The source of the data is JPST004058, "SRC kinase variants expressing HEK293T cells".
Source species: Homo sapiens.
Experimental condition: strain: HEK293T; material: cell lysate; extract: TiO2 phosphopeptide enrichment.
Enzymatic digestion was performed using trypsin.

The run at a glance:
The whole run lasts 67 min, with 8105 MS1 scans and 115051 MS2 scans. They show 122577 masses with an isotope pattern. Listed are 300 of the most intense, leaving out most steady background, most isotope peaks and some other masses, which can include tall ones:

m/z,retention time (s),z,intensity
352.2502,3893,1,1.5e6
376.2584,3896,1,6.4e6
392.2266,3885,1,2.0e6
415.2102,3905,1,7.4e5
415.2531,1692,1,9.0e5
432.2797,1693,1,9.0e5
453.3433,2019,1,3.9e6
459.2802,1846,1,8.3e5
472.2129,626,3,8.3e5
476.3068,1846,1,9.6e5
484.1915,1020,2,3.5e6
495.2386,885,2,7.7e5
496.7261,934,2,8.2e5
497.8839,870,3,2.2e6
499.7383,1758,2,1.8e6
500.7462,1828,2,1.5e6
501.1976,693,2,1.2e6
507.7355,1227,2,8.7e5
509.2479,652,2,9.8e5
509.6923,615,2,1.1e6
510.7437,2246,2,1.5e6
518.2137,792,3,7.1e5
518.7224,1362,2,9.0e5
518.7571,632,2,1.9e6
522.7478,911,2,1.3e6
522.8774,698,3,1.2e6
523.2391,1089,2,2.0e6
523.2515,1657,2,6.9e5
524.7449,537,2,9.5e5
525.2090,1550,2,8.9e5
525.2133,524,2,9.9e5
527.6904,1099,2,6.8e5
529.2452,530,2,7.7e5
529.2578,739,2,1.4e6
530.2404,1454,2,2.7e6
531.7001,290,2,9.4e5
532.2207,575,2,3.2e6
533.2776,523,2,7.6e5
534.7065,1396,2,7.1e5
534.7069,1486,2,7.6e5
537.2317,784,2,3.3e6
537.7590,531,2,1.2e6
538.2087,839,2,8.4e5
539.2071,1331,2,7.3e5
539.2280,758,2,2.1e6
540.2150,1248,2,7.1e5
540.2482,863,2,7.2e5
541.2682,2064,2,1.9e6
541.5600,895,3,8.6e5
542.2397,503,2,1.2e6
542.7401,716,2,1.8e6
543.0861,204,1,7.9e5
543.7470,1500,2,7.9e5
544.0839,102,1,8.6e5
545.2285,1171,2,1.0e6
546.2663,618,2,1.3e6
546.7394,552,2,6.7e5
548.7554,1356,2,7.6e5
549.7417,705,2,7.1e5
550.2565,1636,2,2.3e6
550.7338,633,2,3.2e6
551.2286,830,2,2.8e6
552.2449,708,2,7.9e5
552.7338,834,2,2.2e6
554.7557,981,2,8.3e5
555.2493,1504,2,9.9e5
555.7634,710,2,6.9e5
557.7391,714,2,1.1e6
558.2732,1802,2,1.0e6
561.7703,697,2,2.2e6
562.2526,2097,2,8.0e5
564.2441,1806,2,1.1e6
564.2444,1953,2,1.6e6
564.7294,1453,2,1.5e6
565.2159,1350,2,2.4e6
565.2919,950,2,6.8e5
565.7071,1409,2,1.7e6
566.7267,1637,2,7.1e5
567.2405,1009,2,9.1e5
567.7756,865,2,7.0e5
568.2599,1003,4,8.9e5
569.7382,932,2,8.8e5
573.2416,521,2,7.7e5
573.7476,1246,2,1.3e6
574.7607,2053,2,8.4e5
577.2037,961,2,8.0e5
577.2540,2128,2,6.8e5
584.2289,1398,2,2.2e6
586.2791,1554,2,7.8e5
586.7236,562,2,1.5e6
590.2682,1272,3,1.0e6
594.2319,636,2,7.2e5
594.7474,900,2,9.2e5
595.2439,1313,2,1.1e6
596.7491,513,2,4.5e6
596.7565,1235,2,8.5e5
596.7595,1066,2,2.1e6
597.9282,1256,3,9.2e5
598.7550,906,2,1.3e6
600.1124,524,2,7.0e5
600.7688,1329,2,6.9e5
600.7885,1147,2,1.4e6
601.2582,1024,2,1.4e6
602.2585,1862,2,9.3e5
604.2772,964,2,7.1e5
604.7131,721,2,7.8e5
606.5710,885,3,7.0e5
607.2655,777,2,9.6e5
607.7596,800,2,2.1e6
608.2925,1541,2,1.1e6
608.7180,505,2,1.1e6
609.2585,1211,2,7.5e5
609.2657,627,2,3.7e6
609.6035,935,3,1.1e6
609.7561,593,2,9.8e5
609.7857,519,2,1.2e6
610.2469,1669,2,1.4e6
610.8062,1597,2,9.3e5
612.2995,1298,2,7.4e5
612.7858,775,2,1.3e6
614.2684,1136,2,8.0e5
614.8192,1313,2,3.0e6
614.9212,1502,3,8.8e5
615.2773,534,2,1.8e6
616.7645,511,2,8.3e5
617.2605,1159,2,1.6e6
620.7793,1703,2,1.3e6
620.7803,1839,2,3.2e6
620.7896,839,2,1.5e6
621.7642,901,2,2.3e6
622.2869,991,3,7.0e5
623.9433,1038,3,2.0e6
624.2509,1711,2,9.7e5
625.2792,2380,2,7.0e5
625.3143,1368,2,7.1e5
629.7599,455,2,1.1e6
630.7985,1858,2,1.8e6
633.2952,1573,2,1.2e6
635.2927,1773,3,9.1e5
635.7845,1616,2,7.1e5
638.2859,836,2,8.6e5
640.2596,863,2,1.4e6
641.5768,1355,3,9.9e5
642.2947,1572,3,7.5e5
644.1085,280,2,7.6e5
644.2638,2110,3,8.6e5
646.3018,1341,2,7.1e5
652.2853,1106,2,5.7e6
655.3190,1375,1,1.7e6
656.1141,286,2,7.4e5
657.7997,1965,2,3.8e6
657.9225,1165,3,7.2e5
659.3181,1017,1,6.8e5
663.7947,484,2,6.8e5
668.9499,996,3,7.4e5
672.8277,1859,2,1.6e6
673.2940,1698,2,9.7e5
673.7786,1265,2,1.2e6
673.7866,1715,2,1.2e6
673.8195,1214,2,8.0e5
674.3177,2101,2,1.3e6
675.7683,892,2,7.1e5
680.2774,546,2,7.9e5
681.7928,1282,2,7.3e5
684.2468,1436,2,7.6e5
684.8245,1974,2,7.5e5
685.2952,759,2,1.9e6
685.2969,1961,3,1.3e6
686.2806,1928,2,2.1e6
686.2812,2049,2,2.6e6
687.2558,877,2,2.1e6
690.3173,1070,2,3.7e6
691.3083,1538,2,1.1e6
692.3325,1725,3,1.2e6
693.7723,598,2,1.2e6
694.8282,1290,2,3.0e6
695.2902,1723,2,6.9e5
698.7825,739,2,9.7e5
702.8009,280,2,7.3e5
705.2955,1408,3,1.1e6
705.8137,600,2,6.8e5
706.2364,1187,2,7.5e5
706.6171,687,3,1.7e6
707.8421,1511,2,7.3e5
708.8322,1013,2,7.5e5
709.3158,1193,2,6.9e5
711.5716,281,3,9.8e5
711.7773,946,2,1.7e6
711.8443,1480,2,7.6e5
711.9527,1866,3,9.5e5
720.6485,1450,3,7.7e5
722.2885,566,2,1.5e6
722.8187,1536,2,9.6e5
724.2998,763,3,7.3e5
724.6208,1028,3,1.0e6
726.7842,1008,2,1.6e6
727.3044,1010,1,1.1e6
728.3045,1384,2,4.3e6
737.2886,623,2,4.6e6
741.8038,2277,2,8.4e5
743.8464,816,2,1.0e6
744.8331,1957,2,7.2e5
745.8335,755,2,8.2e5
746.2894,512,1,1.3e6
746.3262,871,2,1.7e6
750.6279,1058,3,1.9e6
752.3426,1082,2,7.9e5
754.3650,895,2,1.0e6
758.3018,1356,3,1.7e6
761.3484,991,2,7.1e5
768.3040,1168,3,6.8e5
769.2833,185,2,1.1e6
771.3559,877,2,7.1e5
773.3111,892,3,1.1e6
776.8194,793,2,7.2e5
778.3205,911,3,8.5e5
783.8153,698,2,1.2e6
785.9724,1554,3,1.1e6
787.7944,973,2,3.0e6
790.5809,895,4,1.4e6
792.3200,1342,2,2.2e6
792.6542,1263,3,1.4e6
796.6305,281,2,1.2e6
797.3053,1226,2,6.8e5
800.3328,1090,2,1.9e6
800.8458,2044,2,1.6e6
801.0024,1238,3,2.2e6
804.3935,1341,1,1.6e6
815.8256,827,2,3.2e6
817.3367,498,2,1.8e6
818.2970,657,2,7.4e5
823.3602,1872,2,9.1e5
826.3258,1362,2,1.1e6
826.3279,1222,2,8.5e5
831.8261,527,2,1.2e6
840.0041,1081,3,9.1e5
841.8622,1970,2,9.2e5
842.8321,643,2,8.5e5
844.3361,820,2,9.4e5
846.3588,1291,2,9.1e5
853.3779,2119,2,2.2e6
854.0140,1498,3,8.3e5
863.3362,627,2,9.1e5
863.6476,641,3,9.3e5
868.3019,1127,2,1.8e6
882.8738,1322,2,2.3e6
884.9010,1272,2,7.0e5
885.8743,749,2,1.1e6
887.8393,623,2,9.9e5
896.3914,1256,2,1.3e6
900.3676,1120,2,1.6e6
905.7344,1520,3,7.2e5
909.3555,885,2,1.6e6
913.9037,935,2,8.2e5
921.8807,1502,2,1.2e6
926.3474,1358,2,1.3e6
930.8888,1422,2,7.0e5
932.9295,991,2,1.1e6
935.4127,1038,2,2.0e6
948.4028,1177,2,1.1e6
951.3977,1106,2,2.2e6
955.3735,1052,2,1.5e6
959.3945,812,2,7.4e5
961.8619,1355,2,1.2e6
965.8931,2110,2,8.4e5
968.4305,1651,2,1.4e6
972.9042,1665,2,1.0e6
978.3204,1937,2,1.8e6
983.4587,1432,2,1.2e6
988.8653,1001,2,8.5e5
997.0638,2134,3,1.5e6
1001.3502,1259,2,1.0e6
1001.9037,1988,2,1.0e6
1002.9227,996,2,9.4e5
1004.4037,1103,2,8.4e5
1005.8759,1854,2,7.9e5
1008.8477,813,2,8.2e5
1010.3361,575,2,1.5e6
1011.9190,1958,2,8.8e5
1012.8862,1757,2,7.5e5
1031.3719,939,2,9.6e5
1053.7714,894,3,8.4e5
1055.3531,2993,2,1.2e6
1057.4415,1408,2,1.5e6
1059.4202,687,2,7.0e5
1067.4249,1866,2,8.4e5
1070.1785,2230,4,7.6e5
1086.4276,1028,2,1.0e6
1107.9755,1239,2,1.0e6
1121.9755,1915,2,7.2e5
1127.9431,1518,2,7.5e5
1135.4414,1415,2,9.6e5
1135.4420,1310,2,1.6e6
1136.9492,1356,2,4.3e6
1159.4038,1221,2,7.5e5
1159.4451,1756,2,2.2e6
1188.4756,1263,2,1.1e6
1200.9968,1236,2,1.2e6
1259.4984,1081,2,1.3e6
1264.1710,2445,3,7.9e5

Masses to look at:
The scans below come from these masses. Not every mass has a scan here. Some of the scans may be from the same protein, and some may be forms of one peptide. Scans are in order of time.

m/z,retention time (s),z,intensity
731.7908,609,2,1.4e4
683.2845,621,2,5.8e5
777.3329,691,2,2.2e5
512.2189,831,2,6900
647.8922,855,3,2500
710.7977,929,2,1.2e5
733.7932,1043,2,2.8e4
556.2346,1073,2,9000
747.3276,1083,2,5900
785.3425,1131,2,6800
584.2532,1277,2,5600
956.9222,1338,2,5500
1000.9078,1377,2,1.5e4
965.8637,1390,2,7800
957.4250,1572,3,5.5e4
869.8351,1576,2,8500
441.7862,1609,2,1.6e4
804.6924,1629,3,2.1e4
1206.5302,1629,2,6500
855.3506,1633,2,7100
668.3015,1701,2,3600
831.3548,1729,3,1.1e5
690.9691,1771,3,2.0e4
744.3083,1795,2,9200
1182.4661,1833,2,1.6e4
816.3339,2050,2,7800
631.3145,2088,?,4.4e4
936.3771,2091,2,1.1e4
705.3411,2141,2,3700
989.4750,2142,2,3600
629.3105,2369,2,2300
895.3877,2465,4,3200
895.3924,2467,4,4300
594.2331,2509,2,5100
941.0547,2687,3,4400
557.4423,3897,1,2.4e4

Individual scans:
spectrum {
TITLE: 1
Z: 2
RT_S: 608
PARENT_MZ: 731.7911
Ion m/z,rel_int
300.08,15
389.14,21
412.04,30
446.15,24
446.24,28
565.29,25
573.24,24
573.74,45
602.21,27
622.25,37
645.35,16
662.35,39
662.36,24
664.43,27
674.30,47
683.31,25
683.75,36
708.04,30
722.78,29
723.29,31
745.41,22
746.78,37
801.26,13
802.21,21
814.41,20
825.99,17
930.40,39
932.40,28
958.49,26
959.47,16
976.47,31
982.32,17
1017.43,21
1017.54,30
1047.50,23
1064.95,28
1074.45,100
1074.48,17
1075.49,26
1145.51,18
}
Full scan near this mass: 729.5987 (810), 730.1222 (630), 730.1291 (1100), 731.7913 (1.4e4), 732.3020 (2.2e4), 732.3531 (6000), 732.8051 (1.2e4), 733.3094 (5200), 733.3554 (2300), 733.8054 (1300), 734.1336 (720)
Fragment ions:
- b3-H2O, 300.08
- b5, 446.15
- y4-H2O, 446.24
- y5, 565.29
- y11++, 573.24
- b7-H2O, 602.21
- y12-NH3++, 622.25
- y6, 662.35
- p-H2O++, 722.78
- p-NH3++, 723.29
- y8, 930.40
- y10-H3PO4, 976.47
- y9, 1017.43
- y11-H3PO4, 1047.50
- y10, 1074.45
Rank 1: DSDAGSST(ph)PTTSTR, 65%; alternatively DSDAGSS(ph)TPTTSTR, 20%
From: SWI/SNF-related matrix-associated actin-dependent regulator of chromatin subfamily A member 4 (SMARCA4, P51532)

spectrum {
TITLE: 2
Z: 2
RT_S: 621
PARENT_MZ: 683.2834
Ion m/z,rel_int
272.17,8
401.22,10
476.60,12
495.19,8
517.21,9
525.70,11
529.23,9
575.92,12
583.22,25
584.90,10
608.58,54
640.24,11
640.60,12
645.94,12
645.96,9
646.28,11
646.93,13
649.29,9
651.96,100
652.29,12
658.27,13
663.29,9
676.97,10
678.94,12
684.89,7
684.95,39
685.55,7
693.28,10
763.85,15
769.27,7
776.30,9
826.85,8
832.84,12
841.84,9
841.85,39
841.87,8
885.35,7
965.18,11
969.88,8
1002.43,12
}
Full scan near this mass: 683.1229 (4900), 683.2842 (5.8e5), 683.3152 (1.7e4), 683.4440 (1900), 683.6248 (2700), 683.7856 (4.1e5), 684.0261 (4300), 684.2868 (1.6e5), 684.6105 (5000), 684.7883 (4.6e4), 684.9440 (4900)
Fragment ions: no ion series assigned
Rank 1: unknown

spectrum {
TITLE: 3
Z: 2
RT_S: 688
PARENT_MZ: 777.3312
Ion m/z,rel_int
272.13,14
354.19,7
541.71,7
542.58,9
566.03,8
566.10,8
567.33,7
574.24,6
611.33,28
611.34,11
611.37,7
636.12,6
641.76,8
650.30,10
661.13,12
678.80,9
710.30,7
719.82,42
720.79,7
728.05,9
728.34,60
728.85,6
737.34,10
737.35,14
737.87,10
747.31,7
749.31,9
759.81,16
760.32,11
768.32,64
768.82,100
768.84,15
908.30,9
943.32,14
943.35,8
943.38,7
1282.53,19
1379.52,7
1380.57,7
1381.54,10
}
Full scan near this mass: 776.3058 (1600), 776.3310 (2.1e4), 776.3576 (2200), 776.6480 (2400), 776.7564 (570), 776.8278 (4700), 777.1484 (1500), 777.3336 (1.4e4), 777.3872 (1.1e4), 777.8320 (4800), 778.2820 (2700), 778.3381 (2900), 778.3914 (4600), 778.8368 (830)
Fragment ions:
- b2, 272.13
- y5, 611.33
- y10++, 641.76
- y11++, 719.82
- p-H3PO4++, 728.34
- p-H2O++, 768.32
- p-NH3++, 768.82
- b7, 943.32
- y10, 1282.53
- b11, 1379.52
Rank 1: DRGQY(ph)QDHAIDR, 90%
From: Scaffold attachment factor B2 (SAFB2, Q14151)

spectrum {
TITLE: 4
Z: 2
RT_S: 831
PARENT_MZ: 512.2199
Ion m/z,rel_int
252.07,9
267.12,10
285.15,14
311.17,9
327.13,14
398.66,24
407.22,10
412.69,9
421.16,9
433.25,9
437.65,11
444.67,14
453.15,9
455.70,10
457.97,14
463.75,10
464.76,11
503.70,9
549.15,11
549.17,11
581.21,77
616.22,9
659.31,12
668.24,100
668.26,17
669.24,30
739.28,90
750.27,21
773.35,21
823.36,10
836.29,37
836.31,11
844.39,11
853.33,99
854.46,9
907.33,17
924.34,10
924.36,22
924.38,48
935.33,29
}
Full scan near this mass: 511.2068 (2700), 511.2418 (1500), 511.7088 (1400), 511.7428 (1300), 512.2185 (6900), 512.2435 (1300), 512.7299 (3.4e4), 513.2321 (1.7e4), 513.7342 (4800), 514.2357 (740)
Fragment ions:
- b3, 285.15
- p-NH3++, 503.70
- y3, 581.21
- y4, 668.24
- y5, 739.28
- y6-NH3, 836.29
- y6, 853.33
- y7-NH3, 907.33
- y7, 924.36
Rank 1: VANASYY(ph)R, 55%; alternatively VANASY(ph)YR, 40%
From: U2 snRNP-associated SURP motif-containing protein (U2SURP, O15042)

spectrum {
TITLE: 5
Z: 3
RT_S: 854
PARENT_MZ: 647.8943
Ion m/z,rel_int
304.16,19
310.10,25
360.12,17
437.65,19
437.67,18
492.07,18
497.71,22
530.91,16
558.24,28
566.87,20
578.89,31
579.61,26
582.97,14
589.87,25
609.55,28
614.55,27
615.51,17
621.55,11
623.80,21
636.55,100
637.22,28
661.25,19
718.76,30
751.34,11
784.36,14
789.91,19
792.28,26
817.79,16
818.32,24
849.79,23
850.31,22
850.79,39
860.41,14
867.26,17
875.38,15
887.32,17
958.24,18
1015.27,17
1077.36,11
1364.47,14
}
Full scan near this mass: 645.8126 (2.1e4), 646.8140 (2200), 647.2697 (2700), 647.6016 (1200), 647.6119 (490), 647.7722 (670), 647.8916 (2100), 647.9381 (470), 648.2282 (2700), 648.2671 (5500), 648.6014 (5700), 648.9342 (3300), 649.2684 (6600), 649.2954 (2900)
Fragment ions:
- y2, 304.16
- y13+++, 609.55
- y9++, 661.25
- y10++, 718.76
- y11++, 792.28
- y12-CH4SO++, 817.79
- y12++, 849.79
Rank 1: DQDM(ox)DEDY(ph)NREMER, 90%
From: YLP motif-containing protein 1 (YLPM1, P49750)

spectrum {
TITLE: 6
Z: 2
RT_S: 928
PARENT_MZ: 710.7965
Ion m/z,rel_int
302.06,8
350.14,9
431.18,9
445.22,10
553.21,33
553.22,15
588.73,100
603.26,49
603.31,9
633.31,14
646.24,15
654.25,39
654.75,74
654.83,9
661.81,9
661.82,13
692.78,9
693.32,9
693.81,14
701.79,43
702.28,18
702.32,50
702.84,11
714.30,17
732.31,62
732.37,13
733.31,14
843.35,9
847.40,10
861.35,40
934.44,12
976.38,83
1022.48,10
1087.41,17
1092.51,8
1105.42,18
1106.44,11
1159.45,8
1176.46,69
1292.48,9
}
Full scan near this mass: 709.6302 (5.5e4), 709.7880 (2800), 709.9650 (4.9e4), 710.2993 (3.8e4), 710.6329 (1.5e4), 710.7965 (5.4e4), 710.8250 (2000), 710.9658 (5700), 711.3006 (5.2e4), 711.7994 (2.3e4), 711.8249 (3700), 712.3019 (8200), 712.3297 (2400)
Fragment ions:
- y6++, 431.18
- b4, 445.22
- y8++, 553.21
- y9++, 588.73
- y4, 603.26
- y10++, 654.25
- p-H3PO4++, 661.81
- p-H2O++, 701.79
- p-NH3++, 702.28
- y5-H2O, 714.30
- y5, 732.31
- y6-H2O, 843.35
- y6, 861.35
- y7, 976.38
- y8-H2O, 1087.41
- y8, 1105.42
- y9-NH3, 1159.45
- y9, 1176.46
Rank 1: LMAEDEEGY(ph)RK, 99%
From: SWI/SNF-related matrix-associated actin-dependent regulator of chromatin subfamily A member 4 (SMARCA4, P51532) (or a close relative)

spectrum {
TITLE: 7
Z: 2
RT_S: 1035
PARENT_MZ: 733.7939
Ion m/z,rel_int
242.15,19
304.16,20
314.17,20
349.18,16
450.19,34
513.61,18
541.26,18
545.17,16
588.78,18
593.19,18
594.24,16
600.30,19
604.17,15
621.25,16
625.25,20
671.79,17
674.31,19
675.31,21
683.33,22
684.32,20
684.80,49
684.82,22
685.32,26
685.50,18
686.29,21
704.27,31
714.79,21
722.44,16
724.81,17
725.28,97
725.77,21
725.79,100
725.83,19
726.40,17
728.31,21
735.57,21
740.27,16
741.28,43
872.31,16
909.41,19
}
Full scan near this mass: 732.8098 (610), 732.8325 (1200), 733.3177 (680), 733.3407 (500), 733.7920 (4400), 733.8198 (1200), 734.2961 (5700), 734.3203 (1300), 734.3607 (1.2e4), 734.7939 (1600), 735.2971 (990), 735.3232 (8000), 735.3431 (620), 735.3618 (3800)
Fragment ions:
- y2, 304.16
- y3-NH3, 450.19
- b4, 625.25
- p-H3PO4++, 684.80
- p-NH3++, 725.28
- p-NH3++ isotope, 725.79
- b5, 740.27
Rank 1: RPY(ph)QDMEYER, 90%
From: Isoform 5 of RNA-binding protein 10 (RBM10, P98175-5)

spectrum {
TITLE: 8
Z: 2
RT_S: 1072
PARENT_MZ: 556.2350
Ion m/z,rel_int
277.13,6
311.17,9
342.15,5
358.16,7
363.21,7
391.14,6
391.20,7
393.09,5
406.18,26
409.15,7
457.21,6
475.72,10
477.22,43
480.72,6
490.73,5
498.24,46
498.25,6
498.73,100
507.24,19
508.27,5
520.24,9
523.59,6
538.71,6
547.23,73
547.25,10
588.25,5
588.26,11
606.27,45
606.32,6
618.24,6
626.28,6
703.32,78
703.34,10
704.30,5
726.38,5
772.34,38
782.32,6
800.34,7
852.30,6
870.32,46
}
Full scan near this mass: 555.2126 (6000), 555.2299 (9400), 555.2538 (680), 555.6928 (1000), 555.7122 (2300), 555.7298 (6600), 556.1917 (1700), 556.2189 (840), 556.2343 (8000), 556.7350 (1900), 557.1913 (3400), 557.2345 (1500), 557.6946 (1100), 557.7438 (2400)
Fragment ions:
- b3-H3PO4, 311.17
- b3-H2O, 391.14
- y3, 406.18
- b3, 409.15
- y4, 477.22
- p-H3PO4++, 507.24
- p-H2O++, 547.23
- y5-H2O, 588.25
- y5, 606.27
- y6, 703.32
- y7-H3PO4, 772.34
- y7-H2O, 852.30
- y7, 870.32
Rank 1: QLS(ph)PEAC(cam)AR, 99%
From: F-box/LRR-repeat protein 19 (FBXL19, Q6PCT2)

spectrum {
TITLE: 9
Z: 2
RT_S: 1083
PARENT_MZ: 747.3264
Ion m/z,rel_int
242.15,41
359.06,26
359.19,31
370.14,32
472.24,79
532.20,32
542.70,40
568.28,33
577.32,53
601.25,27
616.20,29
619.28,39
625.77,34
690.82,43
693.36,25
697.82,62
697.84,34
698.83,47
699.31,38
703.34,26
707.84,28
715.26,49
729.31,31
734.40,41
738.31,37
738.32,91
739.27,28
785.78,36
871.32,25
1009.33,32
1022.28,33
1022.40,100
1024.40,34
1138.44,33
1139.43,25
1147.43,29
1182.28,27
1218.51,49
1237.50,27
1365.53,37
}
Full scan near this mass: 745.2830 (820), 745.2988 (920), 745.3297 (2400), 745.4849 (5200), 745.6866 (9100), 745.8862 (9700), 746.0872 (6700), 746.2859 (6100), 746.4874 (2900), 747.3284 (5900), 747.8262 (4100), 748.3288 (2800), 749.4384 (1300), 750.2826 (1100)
Fragment ions:
- y3-H2O, 359.19
- b4, 472.24
- y5, 577.32
- b5, 715.26
- p-H2O++, 738.32
- y8, 1022.40
- b10, 1218.51
- y11, 1365.53
Rank 1: KEVDY(ph)SDSLTEK, 90%
From: SWI/SNF-related matrix-associated actin-dependent regulator of chromatin subfamily A member 4 (SMARCA4, P51532)

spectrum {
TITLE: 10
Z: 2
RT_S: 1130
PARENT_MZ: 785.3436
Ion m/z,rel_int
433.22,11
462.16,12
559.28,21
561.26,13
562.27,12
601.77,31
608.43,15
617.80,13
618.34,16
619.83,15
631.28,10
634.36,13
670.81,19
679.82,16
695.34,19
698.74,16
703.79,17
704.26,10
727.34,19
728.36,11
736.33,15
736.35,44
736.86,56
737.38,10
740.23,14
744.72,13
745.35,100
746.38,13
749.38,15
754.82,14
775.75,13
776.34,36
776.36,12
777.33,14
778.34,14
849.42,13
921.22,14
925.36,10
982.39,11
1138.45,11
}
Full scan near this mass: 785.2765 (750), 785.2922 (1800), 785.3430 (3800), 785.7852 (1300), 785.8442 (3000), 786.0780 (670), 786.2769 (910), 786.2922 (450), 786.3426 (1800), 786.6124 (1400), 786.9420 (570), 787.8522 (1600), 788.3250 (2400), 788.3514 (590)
Fragment ions:
- y4, 561.26
- p-H3PO4++, 736.35
- p-H3PO4++ isotope, 736.86
- p-H2O++, 776.34
- b8, 1138.45
Rank 1: (pyro)-QQEQLRY(ph)EQER, 60%; alternatively another sequence or form, 40%
From: Scaffold attachment factor B2 (SAFB2, Q14151), if the peptide is right

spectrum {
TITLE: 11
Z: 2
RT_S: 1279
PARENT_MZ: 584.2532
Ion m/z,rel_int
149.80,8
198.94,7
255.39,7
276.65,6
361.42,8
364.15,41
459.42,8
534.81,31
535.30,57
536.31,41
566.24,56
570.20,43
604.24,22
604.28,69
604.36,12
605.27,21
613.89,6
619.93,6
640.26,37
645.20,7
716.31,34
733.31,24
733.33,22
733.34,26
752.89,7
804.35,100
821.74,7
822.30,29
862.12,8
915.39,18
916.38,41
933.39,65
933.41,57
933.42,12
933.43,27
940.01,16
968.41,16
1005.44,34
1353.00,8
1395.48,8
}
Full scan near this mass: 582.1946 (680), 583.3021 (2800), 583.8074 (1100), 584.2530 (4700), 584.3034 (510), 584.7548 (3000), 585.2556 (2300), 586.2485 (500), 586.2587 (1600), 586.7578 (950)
Fragment ions:
- b3, 364.15
- y4, 604.28
- y5, 733.31
- y6, 804.35
- y7-H2O, 915.39
- y7, 933.39
Rank 1: YAEAETLY(ph)K, 99%
From: Kinesin light chain 4 (KLC4, Q9NSK0)

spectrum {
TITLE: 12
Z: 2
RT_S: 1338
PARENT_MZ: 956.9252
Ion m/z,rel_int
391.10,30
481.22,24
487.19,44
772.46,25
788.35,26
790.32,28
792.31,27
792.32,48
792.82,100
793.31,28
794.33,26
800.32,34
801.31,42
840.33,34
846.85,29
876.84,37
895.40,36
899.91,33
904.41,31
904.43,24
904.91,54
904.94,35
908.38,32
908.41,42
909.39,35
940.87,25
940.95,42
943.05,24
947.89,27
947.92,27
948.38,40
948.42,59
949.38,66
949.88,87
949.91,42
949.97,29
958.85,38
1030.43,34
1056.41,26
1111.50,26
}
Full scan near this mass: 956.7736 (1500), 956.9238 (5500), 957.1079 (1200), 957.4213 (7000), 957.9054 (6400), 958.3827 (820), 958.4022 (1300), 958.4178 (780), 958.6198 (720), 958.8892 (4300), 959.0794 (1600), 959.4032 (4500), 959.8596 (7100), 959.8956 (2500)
Fragment ions:
- y3, 487.19
- y6, 788.35
- p-H2O++, 947.92
- p-NH3++, 948.42
- y9, 1111.50
Rank 1: REDQEGSPPETSLPY(ph)K, 55%; alternatively another sequence or form, 45%
From: Myb-related protein B (MYBL2, P10244), if the peptide is right

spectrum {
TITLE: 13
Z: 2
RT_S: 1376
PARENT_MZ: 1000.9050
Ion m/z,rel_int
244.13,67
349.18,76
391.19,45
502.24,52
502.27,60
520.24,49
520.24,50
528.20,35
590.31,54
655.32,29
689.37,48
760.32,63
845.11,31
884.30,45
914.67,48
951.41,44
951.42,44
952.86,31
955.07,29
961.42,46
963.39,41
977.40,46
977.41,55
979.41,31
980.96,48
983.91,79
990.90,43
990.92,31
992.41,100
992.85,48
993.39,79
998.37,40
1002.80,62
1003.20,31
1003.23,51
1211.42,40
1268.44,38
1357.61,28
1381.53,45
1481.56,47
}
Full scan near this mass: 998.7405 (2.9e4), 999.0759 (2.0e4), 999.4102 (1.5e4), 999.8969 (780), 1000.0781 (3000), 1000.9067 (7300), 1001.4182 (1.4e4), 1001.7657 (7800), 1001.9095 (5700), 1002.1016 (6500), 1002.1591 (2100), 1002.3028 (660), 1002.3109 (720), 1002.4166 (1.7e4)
Fragment ions:
- b2, 244.13
- y3, 349.18
- b3, 391.19
- b4, 520.24
- b7, 977.40
- y12, 1481.56
Rank 1: KDFETLY(ph)NDC(cam)TNASSR, 40%; alternatively another sequence or form, 60%
From: Dachshund homolog 1 (DACH1, Q9UI36), if the peptide is right

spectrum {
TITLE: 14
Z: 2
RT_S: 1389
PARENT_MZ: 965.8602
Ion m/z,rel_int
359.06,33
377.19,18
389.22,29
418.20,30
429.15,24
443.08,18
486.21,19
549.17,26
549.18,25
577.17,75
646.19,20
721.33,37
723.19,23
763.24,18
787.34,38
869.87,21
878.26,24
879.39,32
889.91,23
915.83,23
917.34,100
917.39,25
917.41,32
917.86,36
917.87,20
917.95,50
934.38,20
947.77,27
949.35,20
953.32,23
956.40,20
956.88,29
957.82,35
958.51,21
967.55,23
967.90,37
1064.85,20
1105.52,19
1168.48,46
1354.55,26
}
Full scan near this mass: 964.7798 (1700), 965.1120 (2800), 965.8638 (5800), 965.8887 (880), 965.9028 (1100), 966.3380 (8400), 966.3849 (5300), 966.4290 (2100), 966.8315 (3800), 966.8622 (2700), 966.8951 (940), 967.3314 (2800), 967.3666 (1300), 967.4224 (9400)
Fragment ions:
- b2, 359.06
- y3, 418.20
- b4, 577.17
- y6, 721.33
- b6, 763.24
- b7, 878.26
- y8, 879.39
- y11, 1168.48
- y13, 1354.55
Rank 1: Y(ph)DAFGEDSSSAM(ox)GVENR, 90%
From: Nucleolar protein 58 (NOP58, Q9Y2X3)

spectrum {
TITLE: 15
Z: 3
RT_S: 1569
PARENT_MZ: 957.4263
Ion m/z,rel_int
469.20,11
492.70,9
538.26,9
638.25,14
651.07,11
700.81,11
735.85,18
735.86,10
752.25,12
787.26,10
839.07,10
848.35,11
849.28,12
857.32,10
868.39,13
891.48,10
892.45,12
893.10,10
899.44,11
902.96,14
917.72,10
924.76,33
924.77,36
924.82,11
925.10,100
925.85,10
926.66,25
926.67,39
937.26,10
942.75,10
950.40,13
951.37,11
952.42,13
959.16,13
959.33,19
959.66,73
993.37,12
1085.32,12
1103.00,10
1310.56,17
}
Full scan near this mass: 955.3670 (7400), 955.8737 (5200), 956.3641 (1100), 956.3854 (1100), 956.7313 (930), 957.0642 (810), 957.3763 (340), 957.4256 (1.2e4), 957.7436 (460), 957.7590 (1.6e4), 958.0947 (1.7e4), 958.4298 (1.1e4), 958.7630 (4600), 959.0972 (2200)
Fragment ions:
- p-H3PO4+++, 924.77
- p-H3PO4+++ isotope, 925.10
- y22++, 1310.56
Rank 1: HIKEEPLSEEEPC(cam)TS(ph)TAIAS(ph)PEKK, 20%; alternatively HIKEEPLS(ph)EEEPC(cam)TSTAIAS(ph)PEKK, 10%; alternatively HIKEEPLSEEEPC(cam)TST(ph)AIAS(ph)PEKK, 10%; alternatively HIKEEPLSEEEPC(cam)T(ph)STAIAS(ph)PEKK, 10%; alternatively another sequence or form, 50%
From: Nucleolar protein 58 (NOP58, Q9Y2X3), if the peptide is right

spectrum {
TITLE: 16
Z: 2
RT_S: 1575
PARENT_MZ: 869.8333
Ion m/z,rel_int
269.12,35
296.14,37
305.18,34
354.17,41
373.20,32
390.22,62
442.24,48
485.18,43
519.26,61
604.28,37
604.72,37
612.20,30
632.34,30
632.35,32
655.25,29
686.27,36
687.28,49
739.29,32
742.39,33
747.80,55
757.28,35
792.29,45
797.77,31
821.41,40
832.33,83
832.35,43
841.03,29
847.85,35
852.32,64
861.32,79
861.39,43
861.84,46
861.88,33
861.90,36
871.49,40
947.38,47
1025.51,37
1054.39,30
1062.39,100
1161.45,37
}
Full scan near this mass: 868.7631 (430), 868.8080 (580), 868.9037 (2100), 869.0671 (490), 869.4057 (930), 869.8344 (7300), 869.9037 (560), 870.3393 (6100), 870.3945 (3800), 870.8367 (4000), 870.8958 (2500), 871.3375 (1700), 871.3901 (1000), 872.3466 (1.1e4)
Fragment ions:
- int. HGT, 296.14
- y3, 305.18
- y4, 442.24
- b7, 792.29
- y6, 832.35
- p-NH3++, 861.32
- y7, 947.38
- b9, 1054.39
- y8, 1062.39
- y9, 1161.45
Rank 1: MNATC(cam)VDDFY(ph)HGTK, 99%
From: Dihydropyrimidinase-related protein 5 (DPYSL5, Q9BPU6)

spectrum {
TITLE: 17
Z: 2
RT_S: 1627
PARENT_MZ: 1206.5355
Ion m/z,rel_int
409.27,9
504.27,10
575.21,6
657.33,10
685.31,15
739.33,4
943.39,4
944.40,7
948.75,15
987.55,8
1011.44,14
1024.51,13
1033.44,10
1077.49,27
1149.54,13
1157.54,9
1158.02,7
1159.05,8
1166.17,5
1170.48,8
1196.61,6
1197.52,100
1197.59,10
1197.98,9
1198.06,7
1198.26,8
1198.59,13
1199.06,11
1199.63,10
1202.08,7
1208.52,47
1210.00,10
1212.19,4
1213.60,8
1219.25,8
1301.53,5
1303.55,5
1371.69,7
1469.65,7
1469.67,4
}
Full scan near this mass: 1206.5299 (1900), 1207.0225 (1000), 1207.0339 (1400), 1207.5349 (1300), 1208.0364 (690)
Fragment ions:
- b6, 685.31
- y6, 739.33
- b8, 943.39
- y9, 1024.51
- y19++, 1077.49
- p-H3PO4++, 1157.54
- p-H2O++, 1197.52
- b11, 1301.53
- y13-H3PO4, 1371.69
- y13, 1469.67
Rank 1: EEPLSEEEPC(cam)TSTAIAS(ph)PEKK, 85%; alternatively another sequence or form, 15%
From: Nucleolar protein 58 (NOP58, Q9Y2X3)

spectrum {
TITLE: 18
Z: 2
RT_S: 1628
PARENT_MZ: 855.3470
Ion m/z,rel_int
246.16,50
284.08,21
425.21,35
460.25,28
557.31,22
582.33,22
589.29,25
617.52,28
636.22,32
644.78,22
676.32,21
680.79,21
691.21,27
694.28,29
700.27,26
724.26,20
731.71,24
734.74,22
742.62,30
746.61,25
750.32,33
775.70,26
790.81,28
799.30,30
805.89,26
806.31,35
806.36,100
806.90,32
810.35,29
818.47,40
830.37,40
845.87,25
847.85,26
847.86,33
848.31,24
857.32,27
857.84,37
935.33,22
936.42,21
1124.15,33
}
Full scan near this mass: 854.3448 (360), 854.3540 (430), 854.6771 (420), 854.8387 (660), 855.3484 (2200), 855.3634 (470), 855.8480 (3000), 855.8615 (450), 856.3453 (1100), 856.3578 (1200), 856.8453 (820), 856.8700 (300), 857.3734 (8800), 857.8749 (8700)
Fragment ions:
- y2, 246.16
- y4, 460.25
- y5, 589.29
- y6, 676.32
- p-H3PO4++, 806.36
Rank 1: IPDPDS(ph)DDVSEVDAR, 85%; alternatively another sequence or form, 15%
From: SWI/SNF-related matrix-associated actin-dependent regulator of chromatin subfamily A member 4 (SMARCA4, P51532)

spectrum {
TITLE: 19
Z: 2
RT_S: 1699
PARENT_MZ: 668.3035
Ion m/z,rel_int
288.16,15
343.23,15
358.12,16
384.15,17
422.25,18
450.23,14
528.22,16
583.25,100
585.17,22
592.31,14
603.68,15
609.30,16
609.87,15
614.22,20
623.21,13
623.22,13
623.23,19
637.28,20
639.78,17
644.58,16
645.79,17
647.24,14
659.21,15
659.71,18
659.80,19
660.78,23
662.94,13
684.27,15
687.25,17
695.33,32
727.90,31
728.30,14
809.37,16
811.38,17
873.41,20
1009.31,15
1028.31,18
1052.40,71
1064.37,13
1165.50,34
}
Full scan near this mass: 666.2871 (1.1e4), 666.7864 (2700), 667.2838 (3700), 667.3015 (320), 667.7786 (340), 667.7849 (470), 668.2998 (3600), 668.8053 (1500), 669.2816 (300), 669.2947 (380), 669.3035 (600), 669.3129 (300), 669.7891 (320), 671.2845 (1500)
Fragment ions:
- y3, 422.25
- y9++, 583.25
- y10++, 639.78
- y6, 695.33
- b6, 728.30
- y7, 809.37
- y8, 1052.40
- y9, 1165.50
Rank 1: GIIY(ph)NSGEFQK, 99%
From: G2/M phase-specific E3 ubiquitin-protein ligase (G2E3, Q7L622)

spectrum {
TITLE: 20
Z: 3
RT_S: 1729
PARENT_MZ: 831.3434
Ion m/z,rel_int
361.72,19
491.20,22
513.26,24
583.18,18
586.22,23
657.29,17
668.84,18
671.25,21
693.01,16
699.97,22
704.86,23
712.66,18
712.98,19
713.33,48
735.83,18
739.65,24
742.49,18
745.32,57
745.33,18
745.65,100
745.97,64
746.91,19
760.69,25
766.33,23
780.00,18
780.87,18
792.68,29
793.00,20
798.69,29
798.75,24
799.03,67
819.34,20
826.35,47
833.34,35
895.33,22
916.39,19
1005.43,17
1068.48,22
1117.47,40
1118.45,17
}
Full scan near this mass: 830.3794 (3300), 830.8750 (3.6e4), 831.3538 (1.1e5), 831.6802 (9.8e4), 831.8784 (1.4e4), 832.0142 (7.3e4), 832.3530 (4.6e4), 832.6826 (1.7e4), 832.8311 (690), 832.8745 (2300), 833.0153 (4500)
Fragment ions:
- y19+++, 745.32
- y19+++ isotope, 745.65
- p-H3PO4+++, 798.69
- p-H3PO4+++ isotope, 799.03
- y19-H3PO4++, 1068.48
- y19++, 1117.47
Rank 1: EEPLS(ph)EEEPC(cam)TSTAIAS(ph)PEKK, 25%; alternatively EEPLSEEEPC(cam)TS(ph)TAIAS(ph)PEKK, 15%; alternatively EEPLSEEEPC(cam)TST(ph)AIAS(ph)PEKK, 5%; alternatively EEPLSEEEPC(cam)T(ph)STAIAS(ph)PEKK, 5%; alternatively another sequence or form, 50%
From: Nucleolar protein 58 (NOP58, Q9Y2X3), if the peptide is right

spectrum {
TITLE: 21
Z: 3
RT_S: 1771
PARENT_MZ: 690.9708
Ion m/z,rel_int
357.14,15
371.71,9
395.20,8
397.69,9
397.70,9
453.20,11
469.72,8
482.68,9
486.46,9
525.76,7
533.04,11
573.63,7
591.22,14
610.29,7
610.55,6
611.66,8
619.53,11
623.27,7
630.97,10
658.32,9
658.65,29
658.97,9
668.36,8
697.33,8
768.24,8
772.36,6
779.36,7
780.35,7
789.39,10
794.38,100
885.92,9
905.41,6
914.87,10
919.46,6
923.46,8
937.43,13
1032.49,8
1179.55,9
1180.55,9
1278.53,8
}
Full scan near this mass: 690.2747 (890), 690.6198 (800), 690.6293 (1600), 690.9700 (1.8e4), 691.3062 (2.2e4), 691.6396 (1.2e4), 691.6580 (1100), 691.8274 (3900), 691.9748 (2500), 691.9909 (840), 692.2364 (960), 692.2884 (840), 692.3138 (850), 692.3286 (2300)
Fragment ions:
- int. PSGD, 357.14
- y8++, 397.70
- y9-H2O++, 453.20
- y6, 610.29
- p-H3PO4+++, 658.32
- y7, 697.33
- b8-H3PO4, 779.36
- y8, 794.38
- y9-H2O, 905.41
- b10-H3PO4, 937.43
- b12-H3PO4, 1179.55
- b12-H3PO4 isotope, 1180.55
Rank 1: T(ph)PTDPGLDSALEPSGDPHGK, 50%; alternatively TPTDPGLDS(ph)ALEPSGDPHGK, 30%; alternatively TPT(ph)DPGLDSALEPSGDPHGK, 10%
From: Calmodulin-regulated spectrin-associated protein 1 (CAMSAP1, Q5T5Y3)

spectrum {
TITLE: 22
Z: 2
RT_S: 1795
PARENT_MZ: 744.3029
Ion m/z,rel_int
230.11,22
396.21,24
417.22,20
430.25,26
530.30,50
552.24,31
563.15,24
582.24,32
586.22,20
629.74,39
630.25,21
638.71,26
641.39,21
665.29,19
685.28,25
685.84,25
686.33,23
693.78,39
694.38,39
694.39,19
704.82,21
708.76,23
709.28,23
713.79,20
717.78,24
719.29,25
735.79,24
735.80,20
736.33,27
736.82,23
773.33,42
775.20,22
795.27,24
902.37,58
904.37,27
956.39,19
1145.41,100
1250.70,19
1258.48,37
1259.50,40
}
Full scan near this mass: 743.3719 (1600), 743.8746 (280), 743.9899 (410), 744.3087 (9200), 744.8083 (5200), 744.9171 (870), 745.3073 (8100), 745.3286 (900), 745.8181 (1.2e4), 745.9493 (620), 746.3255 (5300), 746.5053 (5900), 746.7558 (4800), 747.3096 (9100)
Fragment ions:
- b2, 230.11
- y3, 417.22
- y4, 530.30
- b4, 586.22
- y8++, 629.74
- y9++, 693.78
- p-NH3++, 735.79
- y5, 773.33
- y6, 902.37
- y7, 1145.41
- y8, 1258.48
- y8 isotope, 1259.50
Rank 1: TQLY(ph)EY(ph)LQNR, 99%
From: Nucleolar protein 58 (NOP58, Q9Y2X3)

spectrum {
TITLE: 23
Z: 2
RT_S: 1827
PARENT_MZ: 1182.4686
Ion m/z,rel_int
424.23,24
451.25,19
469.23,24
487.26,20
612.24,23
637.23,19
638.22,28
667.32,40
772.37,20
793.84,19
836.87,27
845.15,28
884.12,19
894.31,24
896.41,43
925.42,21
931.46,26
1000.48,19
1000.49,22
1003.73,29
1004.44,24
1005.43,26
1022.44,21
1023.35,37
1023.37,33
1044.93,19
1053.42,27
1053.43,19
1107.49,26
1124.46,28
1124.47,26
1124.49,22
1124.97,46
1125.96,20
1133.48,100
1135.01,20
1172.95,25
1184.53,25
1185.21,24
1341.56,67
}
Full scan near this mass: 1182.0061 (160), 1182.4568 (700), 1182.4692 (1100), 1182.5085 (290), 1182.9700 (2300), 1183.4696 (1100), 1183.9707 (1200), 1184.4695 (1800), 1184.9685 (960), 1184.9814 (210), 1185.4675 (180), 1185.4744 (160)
Fragment ions:
- b4, 469.23
- b7, 894.31
- y8, 896.41
- y18-H3PO4++, 1004.44
- b9-H3PO4, 1022.44
- b8, 1023.35
- y18-NH3++, 1044.93
- y18++, 1053.43
- p-H3PO4++, 1133.48
- y12, 1341.56
Rank 1: EEPLS(ph)EEEPC(cam)TSTAIAS(ph)PEK, 90%
From: Nucleolar protein 58 (NOP58, Q9Y2X3)

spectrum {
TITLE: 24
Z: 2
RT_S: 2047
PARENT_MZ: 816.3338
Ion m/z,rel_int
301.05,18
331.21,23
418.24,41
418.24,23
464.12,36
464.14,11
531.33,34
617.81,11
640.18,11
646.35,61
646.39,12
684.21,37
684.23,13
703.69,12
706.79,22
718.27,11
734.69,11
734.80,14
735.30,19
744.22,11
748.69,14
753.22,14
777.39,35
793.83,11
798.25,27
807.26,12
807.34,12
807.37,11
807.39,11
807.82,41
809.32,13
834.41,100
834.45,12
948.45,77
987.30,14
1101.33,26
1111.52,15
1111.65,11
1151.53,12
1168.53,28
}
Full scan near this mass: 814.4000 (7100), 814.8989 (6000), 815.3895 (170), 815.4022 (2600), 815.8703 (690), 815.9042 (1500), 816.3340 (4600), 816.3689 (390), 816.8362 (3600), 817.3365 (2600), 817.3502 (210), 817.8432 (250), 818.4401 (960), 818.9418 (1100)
Fragment ions:
- b2, 301.05
- y3, 331.21
- y4, 418.24
- b3, 464.12
- y5, 531.33
- y6, 646.35
- b5, 684.21
- y7, 777.39
- b6, 798.25
- p-H2O++, 807.34
- p-NH3++, 807.82
- y8, 834.41
- y9, 948.45
- b9, 1101.33
- y10, 1111.52
- y11-NH3, 1151.53
- y11, 1168.53
Rank 1: Y(ph)GYGYNGMDLSVGR, 75%; alternatively YGY(ph)GYNGMDLSVGR, 25%
From: Homeobox protein Hox-A5 (HOXA5, P20719)

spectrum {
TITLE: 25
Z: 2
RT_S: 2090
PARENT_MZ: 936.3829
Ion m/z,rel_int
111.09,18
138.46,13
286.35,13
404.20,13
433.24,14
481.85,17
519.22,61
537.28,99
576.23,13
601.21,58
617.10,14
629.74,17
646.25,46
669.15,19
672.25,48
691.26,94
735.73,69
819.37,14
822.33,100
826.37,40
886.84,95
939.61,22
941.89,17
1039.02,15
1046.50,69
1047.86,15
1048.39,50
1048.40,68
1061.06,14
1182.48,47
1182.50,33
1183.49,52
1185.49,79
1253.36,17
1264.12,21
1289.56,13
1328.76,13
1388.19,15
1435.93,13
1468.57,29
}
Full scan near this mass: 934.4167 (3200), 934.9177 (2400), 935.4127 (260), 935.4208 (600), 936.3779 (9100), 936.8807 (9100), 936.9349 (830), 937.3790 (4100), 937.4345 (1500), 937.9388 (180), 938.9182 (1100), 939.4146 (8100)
Fragment ions:
- y3, 404.20
- y4, 519.22
- b4, 576.23
- y13++, 886.84
- b11, 1468.57
Rank 1: VC(cam)C(cam)RAC(cam)C(cam)LLC(cam)DC(cam)PK, 60%; alternatively another sequence or form, 40%
From: Sodium-dependent phosphate transport protein 2B (SLC34A2, O95436), if the peptide is right

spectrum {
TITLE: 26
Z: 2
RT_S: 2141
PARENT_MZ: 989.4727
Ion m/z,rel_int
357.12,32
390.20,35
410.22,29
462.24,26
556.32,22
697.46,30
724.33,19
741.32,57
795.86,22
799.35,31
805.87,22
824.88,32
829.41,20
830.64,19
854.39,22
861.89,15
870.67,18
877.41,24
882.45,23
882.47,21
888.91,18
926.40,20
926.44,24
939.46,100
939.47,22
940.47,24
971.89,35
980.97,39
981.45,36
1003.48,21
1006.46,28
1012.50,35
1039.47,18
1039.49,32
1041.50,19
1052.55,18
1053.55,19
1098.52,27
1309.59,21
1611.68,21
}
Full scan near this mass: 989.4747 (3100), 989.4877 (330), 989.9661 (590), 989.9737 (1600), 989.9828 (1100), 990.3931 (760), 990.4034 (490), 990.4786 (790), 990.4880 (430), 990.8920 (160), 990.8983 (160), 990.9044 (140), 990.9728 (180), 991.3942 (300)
Fragment ions:
- y5, 556.32
- b6, 741.32
- y15++, 861.89
- y8, 882.45
- y16-NH3++, 888.91
- b8, 926.40
- y9, 939.47
- p-H3PO4++, 940.47
- p-NH3++, 980.97
- b9, 1039.49
- y10, 1052.55
- y10 isotope, 1053.55
Rank 1: ALAIY(ph)EGQLGPDNPNVAR, 90%
From: Kinesin light chain 4 (KLC4, Q9NSK0)

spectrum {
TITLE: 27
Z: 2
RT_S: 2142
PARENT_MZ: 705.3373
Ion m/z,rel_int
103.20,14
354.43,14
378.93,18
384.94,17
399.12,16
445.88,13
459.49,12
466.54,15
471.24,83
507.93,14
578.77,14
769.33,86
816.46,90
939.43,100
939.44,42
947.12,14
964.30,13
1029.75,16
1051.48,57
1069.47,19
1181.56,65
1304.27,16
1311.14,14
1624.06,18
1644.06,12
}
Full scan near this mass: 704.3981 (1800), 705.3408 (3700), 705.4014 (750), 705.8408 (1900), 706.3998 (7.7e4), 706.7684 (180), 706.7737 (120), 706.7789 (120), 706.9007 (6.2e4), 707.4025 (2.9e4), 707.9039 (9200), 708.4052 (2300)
Fragment ions:
- b4, 471.24
- y5, 769.33
- y7, 939.43
- y9, 1181.56
Rank 1: EVLEGLEY(ph)LHK, 75%; alternatively another sequence or form, 25%
From: Serine/threonine-protein kinase OSR1 (OXSR1, O95747), if the peptide is right

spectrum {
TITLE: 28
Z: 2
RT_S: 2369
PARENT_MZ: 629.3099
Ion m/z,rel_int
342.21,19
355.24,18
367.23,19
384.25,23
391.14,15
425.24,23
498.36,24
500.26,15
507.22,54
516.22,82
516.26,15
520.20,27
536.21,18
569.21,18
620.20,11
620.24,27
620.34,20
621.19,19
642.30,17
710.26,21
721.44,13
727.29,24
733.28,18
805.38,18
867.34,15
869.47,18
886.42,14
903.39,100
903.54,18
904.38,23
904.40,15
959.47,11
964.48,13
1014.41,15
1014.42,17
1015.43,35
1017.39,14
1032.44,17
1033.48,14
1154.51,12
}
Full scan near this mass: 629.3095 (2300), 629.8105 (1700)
Fragment ions:
- b3, 355.24
- y8-H2O++, 507.22
- y8++, 516.22
- y4, 620.20
- y5, 733.28
- y7, 903.39
- y8-NH3, 1014.42
Rank 1: LLQGLIDDY(ph)K, 90%
From: Zinc finger CCCH domain-containing protein 3 (ZC3H3, Q8IXZ2)

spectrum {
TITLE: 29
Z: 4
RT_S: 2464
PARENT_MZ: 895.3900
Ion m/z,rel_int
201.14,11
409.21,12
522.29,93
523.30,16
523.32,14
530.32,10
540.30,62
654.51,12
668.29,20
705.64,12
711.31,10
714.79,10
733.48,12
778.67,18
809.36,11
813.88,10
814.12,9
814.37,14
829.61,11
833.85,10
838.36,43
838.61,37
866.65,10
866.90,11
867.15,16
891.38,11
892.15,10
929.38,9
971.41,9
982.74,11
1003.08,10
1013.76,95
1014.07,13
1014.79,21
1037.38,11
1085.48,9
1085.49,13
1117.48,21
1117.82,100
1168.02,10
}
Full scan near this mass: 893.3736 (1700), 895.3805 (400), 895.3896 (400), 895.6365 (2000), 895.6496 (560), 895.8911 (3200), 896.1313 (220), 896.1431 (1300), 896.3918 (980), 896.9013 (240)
Fragment ions: no ion series assigned
Rank 1: unknown

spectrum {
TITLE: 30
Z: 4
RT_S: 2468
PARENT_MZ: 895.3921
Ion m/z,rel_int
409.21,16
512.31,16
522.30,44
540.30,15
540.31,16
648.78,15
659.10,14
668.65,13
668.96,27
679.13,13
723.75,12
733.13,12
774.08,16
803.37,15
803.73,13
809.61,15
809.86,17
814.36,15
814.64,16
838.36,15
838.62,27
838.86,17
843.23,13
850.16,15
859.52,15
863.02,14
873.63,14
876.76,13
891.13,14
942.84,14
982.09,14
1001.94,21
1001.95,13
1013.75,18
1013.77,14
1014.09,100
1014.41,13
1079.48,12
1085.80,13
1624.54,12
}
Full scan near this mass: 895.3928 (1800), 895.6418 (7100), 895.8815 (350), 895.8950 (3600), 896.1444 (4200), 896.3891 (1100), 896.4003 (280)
Fragment ions:
- b4-H2O, 409.21
- a5, 512.31
- b5-H2O, 522.30
- b5, 540.30
- y30++++, 838.36
- y30++++ isotope, 838.62
- p-NH3++++, 891.13
- y17++, 1001.94
- y27+++, 1013.75
Rank 1: DLPTIPGVTS(ph)PSSDEPPMEASQSHLRNS(ph)PEDK, 30%; alternatively DLPTIPGVTSPS(ph)SDEPPMEASQSHLRNS(ph)PEDK, 5%; alternatively another sequence or form, 65%
From: Eukaryotic translation initiation factor 4E-binding protein 1 (EIF4EBP1, Q13541), if the peptide is right

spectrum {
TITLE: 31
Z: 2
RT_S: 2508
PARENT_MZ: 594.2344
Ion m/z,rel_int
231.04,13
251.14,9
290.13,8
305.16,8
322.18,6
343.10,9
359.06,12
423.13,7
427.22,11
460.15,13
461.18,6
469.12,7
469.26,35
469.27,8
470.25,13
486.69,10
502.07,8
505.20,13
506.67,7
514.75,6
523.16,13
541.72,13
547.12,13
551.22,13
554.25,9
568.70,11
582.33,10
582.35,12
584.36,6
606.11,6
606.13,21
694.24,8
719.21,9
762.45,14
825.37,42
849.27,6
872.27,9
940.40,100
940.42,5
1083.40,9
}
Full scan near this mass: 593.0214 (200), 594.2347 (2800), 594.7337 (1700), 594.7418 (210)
Fragment ions:
- y2-NH3, 305.16
- y2, 322.18
- y3, 469.26
- y7-H2O++, 541.72
- y4, 582.35
- b4, 606.13
- b5, 719.21
- y5, 825.37
- y6, 940.40
- y7-NH3, 1083.40
Rank 1: SC(cam)DY(ph)LFFR, 99%
From: Cilia- and flagella-associated protein 418 (CFAP418, Q96NL8)

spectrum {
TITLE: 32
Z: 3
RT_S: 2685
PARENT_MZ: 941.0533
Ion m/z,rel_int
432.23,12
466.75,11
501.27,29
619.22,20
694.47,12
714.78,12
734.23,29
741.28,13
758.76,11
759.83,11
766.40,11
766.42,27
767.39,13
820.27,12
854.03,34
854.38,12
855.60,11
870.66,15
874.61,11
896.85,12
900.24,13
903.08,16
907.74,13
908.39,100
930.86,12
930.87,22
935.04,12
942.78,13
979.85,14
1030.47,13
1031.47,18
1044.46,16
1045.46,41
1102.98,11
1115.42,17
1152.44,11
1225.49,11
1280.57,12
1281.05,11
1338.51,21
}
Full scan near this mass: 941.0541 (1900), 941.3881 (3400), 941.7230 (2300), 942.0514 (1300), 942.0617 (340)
Fragment ions:
- y8++, 432.23
- y9-H3PO4++, 466.75
- y4, 501.27
- b4, 619.22
- b11++, 714.78
- b5, 734.23
- y7, 766.40
- p-H3PO4+++, 908.39
- b15-H3PO4++, 930.87
- p-H2O+++, 935.04
- b15++, 979.85
- y9, 1030.47
- y18++, 1044.46
- b8, 1115.42
Rank 1: FDIY(ph)DPFHPTDEAYS(ph)PPPAPEQK, 85%; alternatively another sequence or form, 15%
From: Splicing factor, arginine/serine-rich 19 (SCAF1, Q9H7N4)

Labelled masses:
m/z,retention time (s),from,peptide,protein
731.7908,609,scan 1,DSDAGSST(ph)PTTSTR (site uncertain),SMARCA4
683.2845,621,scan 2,unlabelled,-
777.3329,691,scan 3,DRGQY(ph)QDHAIDR,SAFB2
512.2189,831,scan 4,VANASYY(ph)R (site uncertain),U2SURP
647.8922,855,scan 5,DQDM(ox)DEDY(ph)NREMER,YLPM1
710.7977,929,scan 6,LMAEDEEGY(ph)RK,SMARCA4 (or a close relative)
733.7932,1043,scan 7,RPY(ph)QDMEYER,RBM10
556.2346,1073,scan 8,QLS(ph)PEAC(cam)AR,FBXL19
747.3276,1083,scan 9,KEVDY(ph)SDSLTEK,SMARCA4
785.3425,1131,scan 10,(pyro)-QQEQLRY(ph)EQER (uncertain),"SAFB2, if the peptide is right"
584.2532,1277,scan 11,YAEAETLY(ph)K,KLC4
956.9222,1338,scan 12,REDQEGSPPETSLPY(ph)K (uncertain),"MYBL2, if the peptide is right"
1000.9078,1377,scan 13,KDFETLY(ph)NDC(cam)TNASSR (only a guess),"DACH1, if the peptide is right"
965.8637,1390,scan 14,Y(ph)DAFGEDSSSAM(ox)GVENR,NOP58
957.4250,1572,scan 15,HIKEEPLSEEEPC(cam)TS(ph)TAIAS(ph)PEKK (only a guess),"NOP58, if the peptide is right"
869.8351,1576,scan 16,MNATC(cam)VDDFY(ph)HGTK,DPYSL5
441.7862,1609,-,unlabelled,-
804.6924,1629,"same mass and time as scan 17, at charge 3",EEPLSEEEPC(cam)TSTAIAS(ph)PEKK,NOP58
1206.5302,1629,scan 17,EEPLSEEEPC(cam)TSTAIAS(ph)PEKK,NOP58
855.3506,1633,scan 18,IPDPDS(ph)DDVSEVDAR,SMARCA4
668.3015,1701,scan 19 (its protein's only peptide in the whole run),GIIY(ph)NSGEFQK,G2E3 (rests on one peptide)
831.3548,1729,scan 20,EEPLS(ph)EEEPC(cam)TSTAIAS(ph)PEKK (only a guess),"NOP58, if the peptide is right"
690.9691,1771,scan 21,T(ph)PTDPGLDSALEPSGDPHGK (site uncertain),CAMSAP1
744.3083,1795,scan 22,TQLY(ph)EY(ph)LQNR,NOP58
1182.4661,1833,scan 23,EEPLS(ph)EEEPC(cam)TSTAIAS(ph)PEK,NOP58
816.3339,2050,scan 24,Y(ph)GYGYNGMDLSVGR (site uncertain),HOXA5
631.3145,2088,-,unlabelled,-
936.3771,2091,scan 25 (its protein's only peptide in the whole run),VC(cam)C(cam)RAC(cam)C(cam)LLC(cam)DC(cam)PK (uncertain),"SLC34A2, if the peptide is right (rests on one peptide)"
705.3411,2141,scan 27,EVLEGLEY(ph)LHK (uncertain),"OXSR1, if the peptide is right"
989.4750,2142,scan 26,ALAIY(ph)EGQLGPDNPNVAR,KLC4
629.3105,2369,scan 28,LLQGLIDDY(ph)K,ZC3H3
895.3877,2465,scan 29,unlabelled,-
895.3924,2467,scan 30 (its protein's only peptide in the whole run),DLPTIPGVTS(ph)PSSDEPPMEASQSHLRNS(ph)PEDK (only a guess),"EIF4EBP1, if the peptide is right (rests on one peptide)"
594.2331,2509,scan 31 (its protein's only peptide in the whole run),SC(cam)DY(ph)LFFR,CFAP418 (rests on one peptide)
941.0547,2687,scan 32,FDIY(ph)DPFHPTDEAYS(ph)PPPAPEQK,SCAF1
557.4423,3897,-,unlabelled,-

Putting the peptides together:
- Scans 1, 6, 9 and 18: 4 peptides of SWI/SNF-related matrix-associated actin-dependent regulator of chromatin subfamily A member 4 (SMARCA4, P51532). These scans cover residues 530-540, 690-704, 1375-1386 and 1416-1429 of its 1647 residues. 1 of the peptides could also come from a close relative.
- Scans 11 and 26: 2 peptides of Kinesin light chain 4 (KLC4, Q9NSK0). These scans cover residues 363-380 and 395-403 of its 619 residues.
- Scans 14, 17, 22 and 23: 4 peptides of Nucleolar protein 58 (NOP58, Q9Y2X3). These scans cover residues 269-278, 372-388 and 498-518 of its 529 residues. Scans 15 and 20 may belong here too.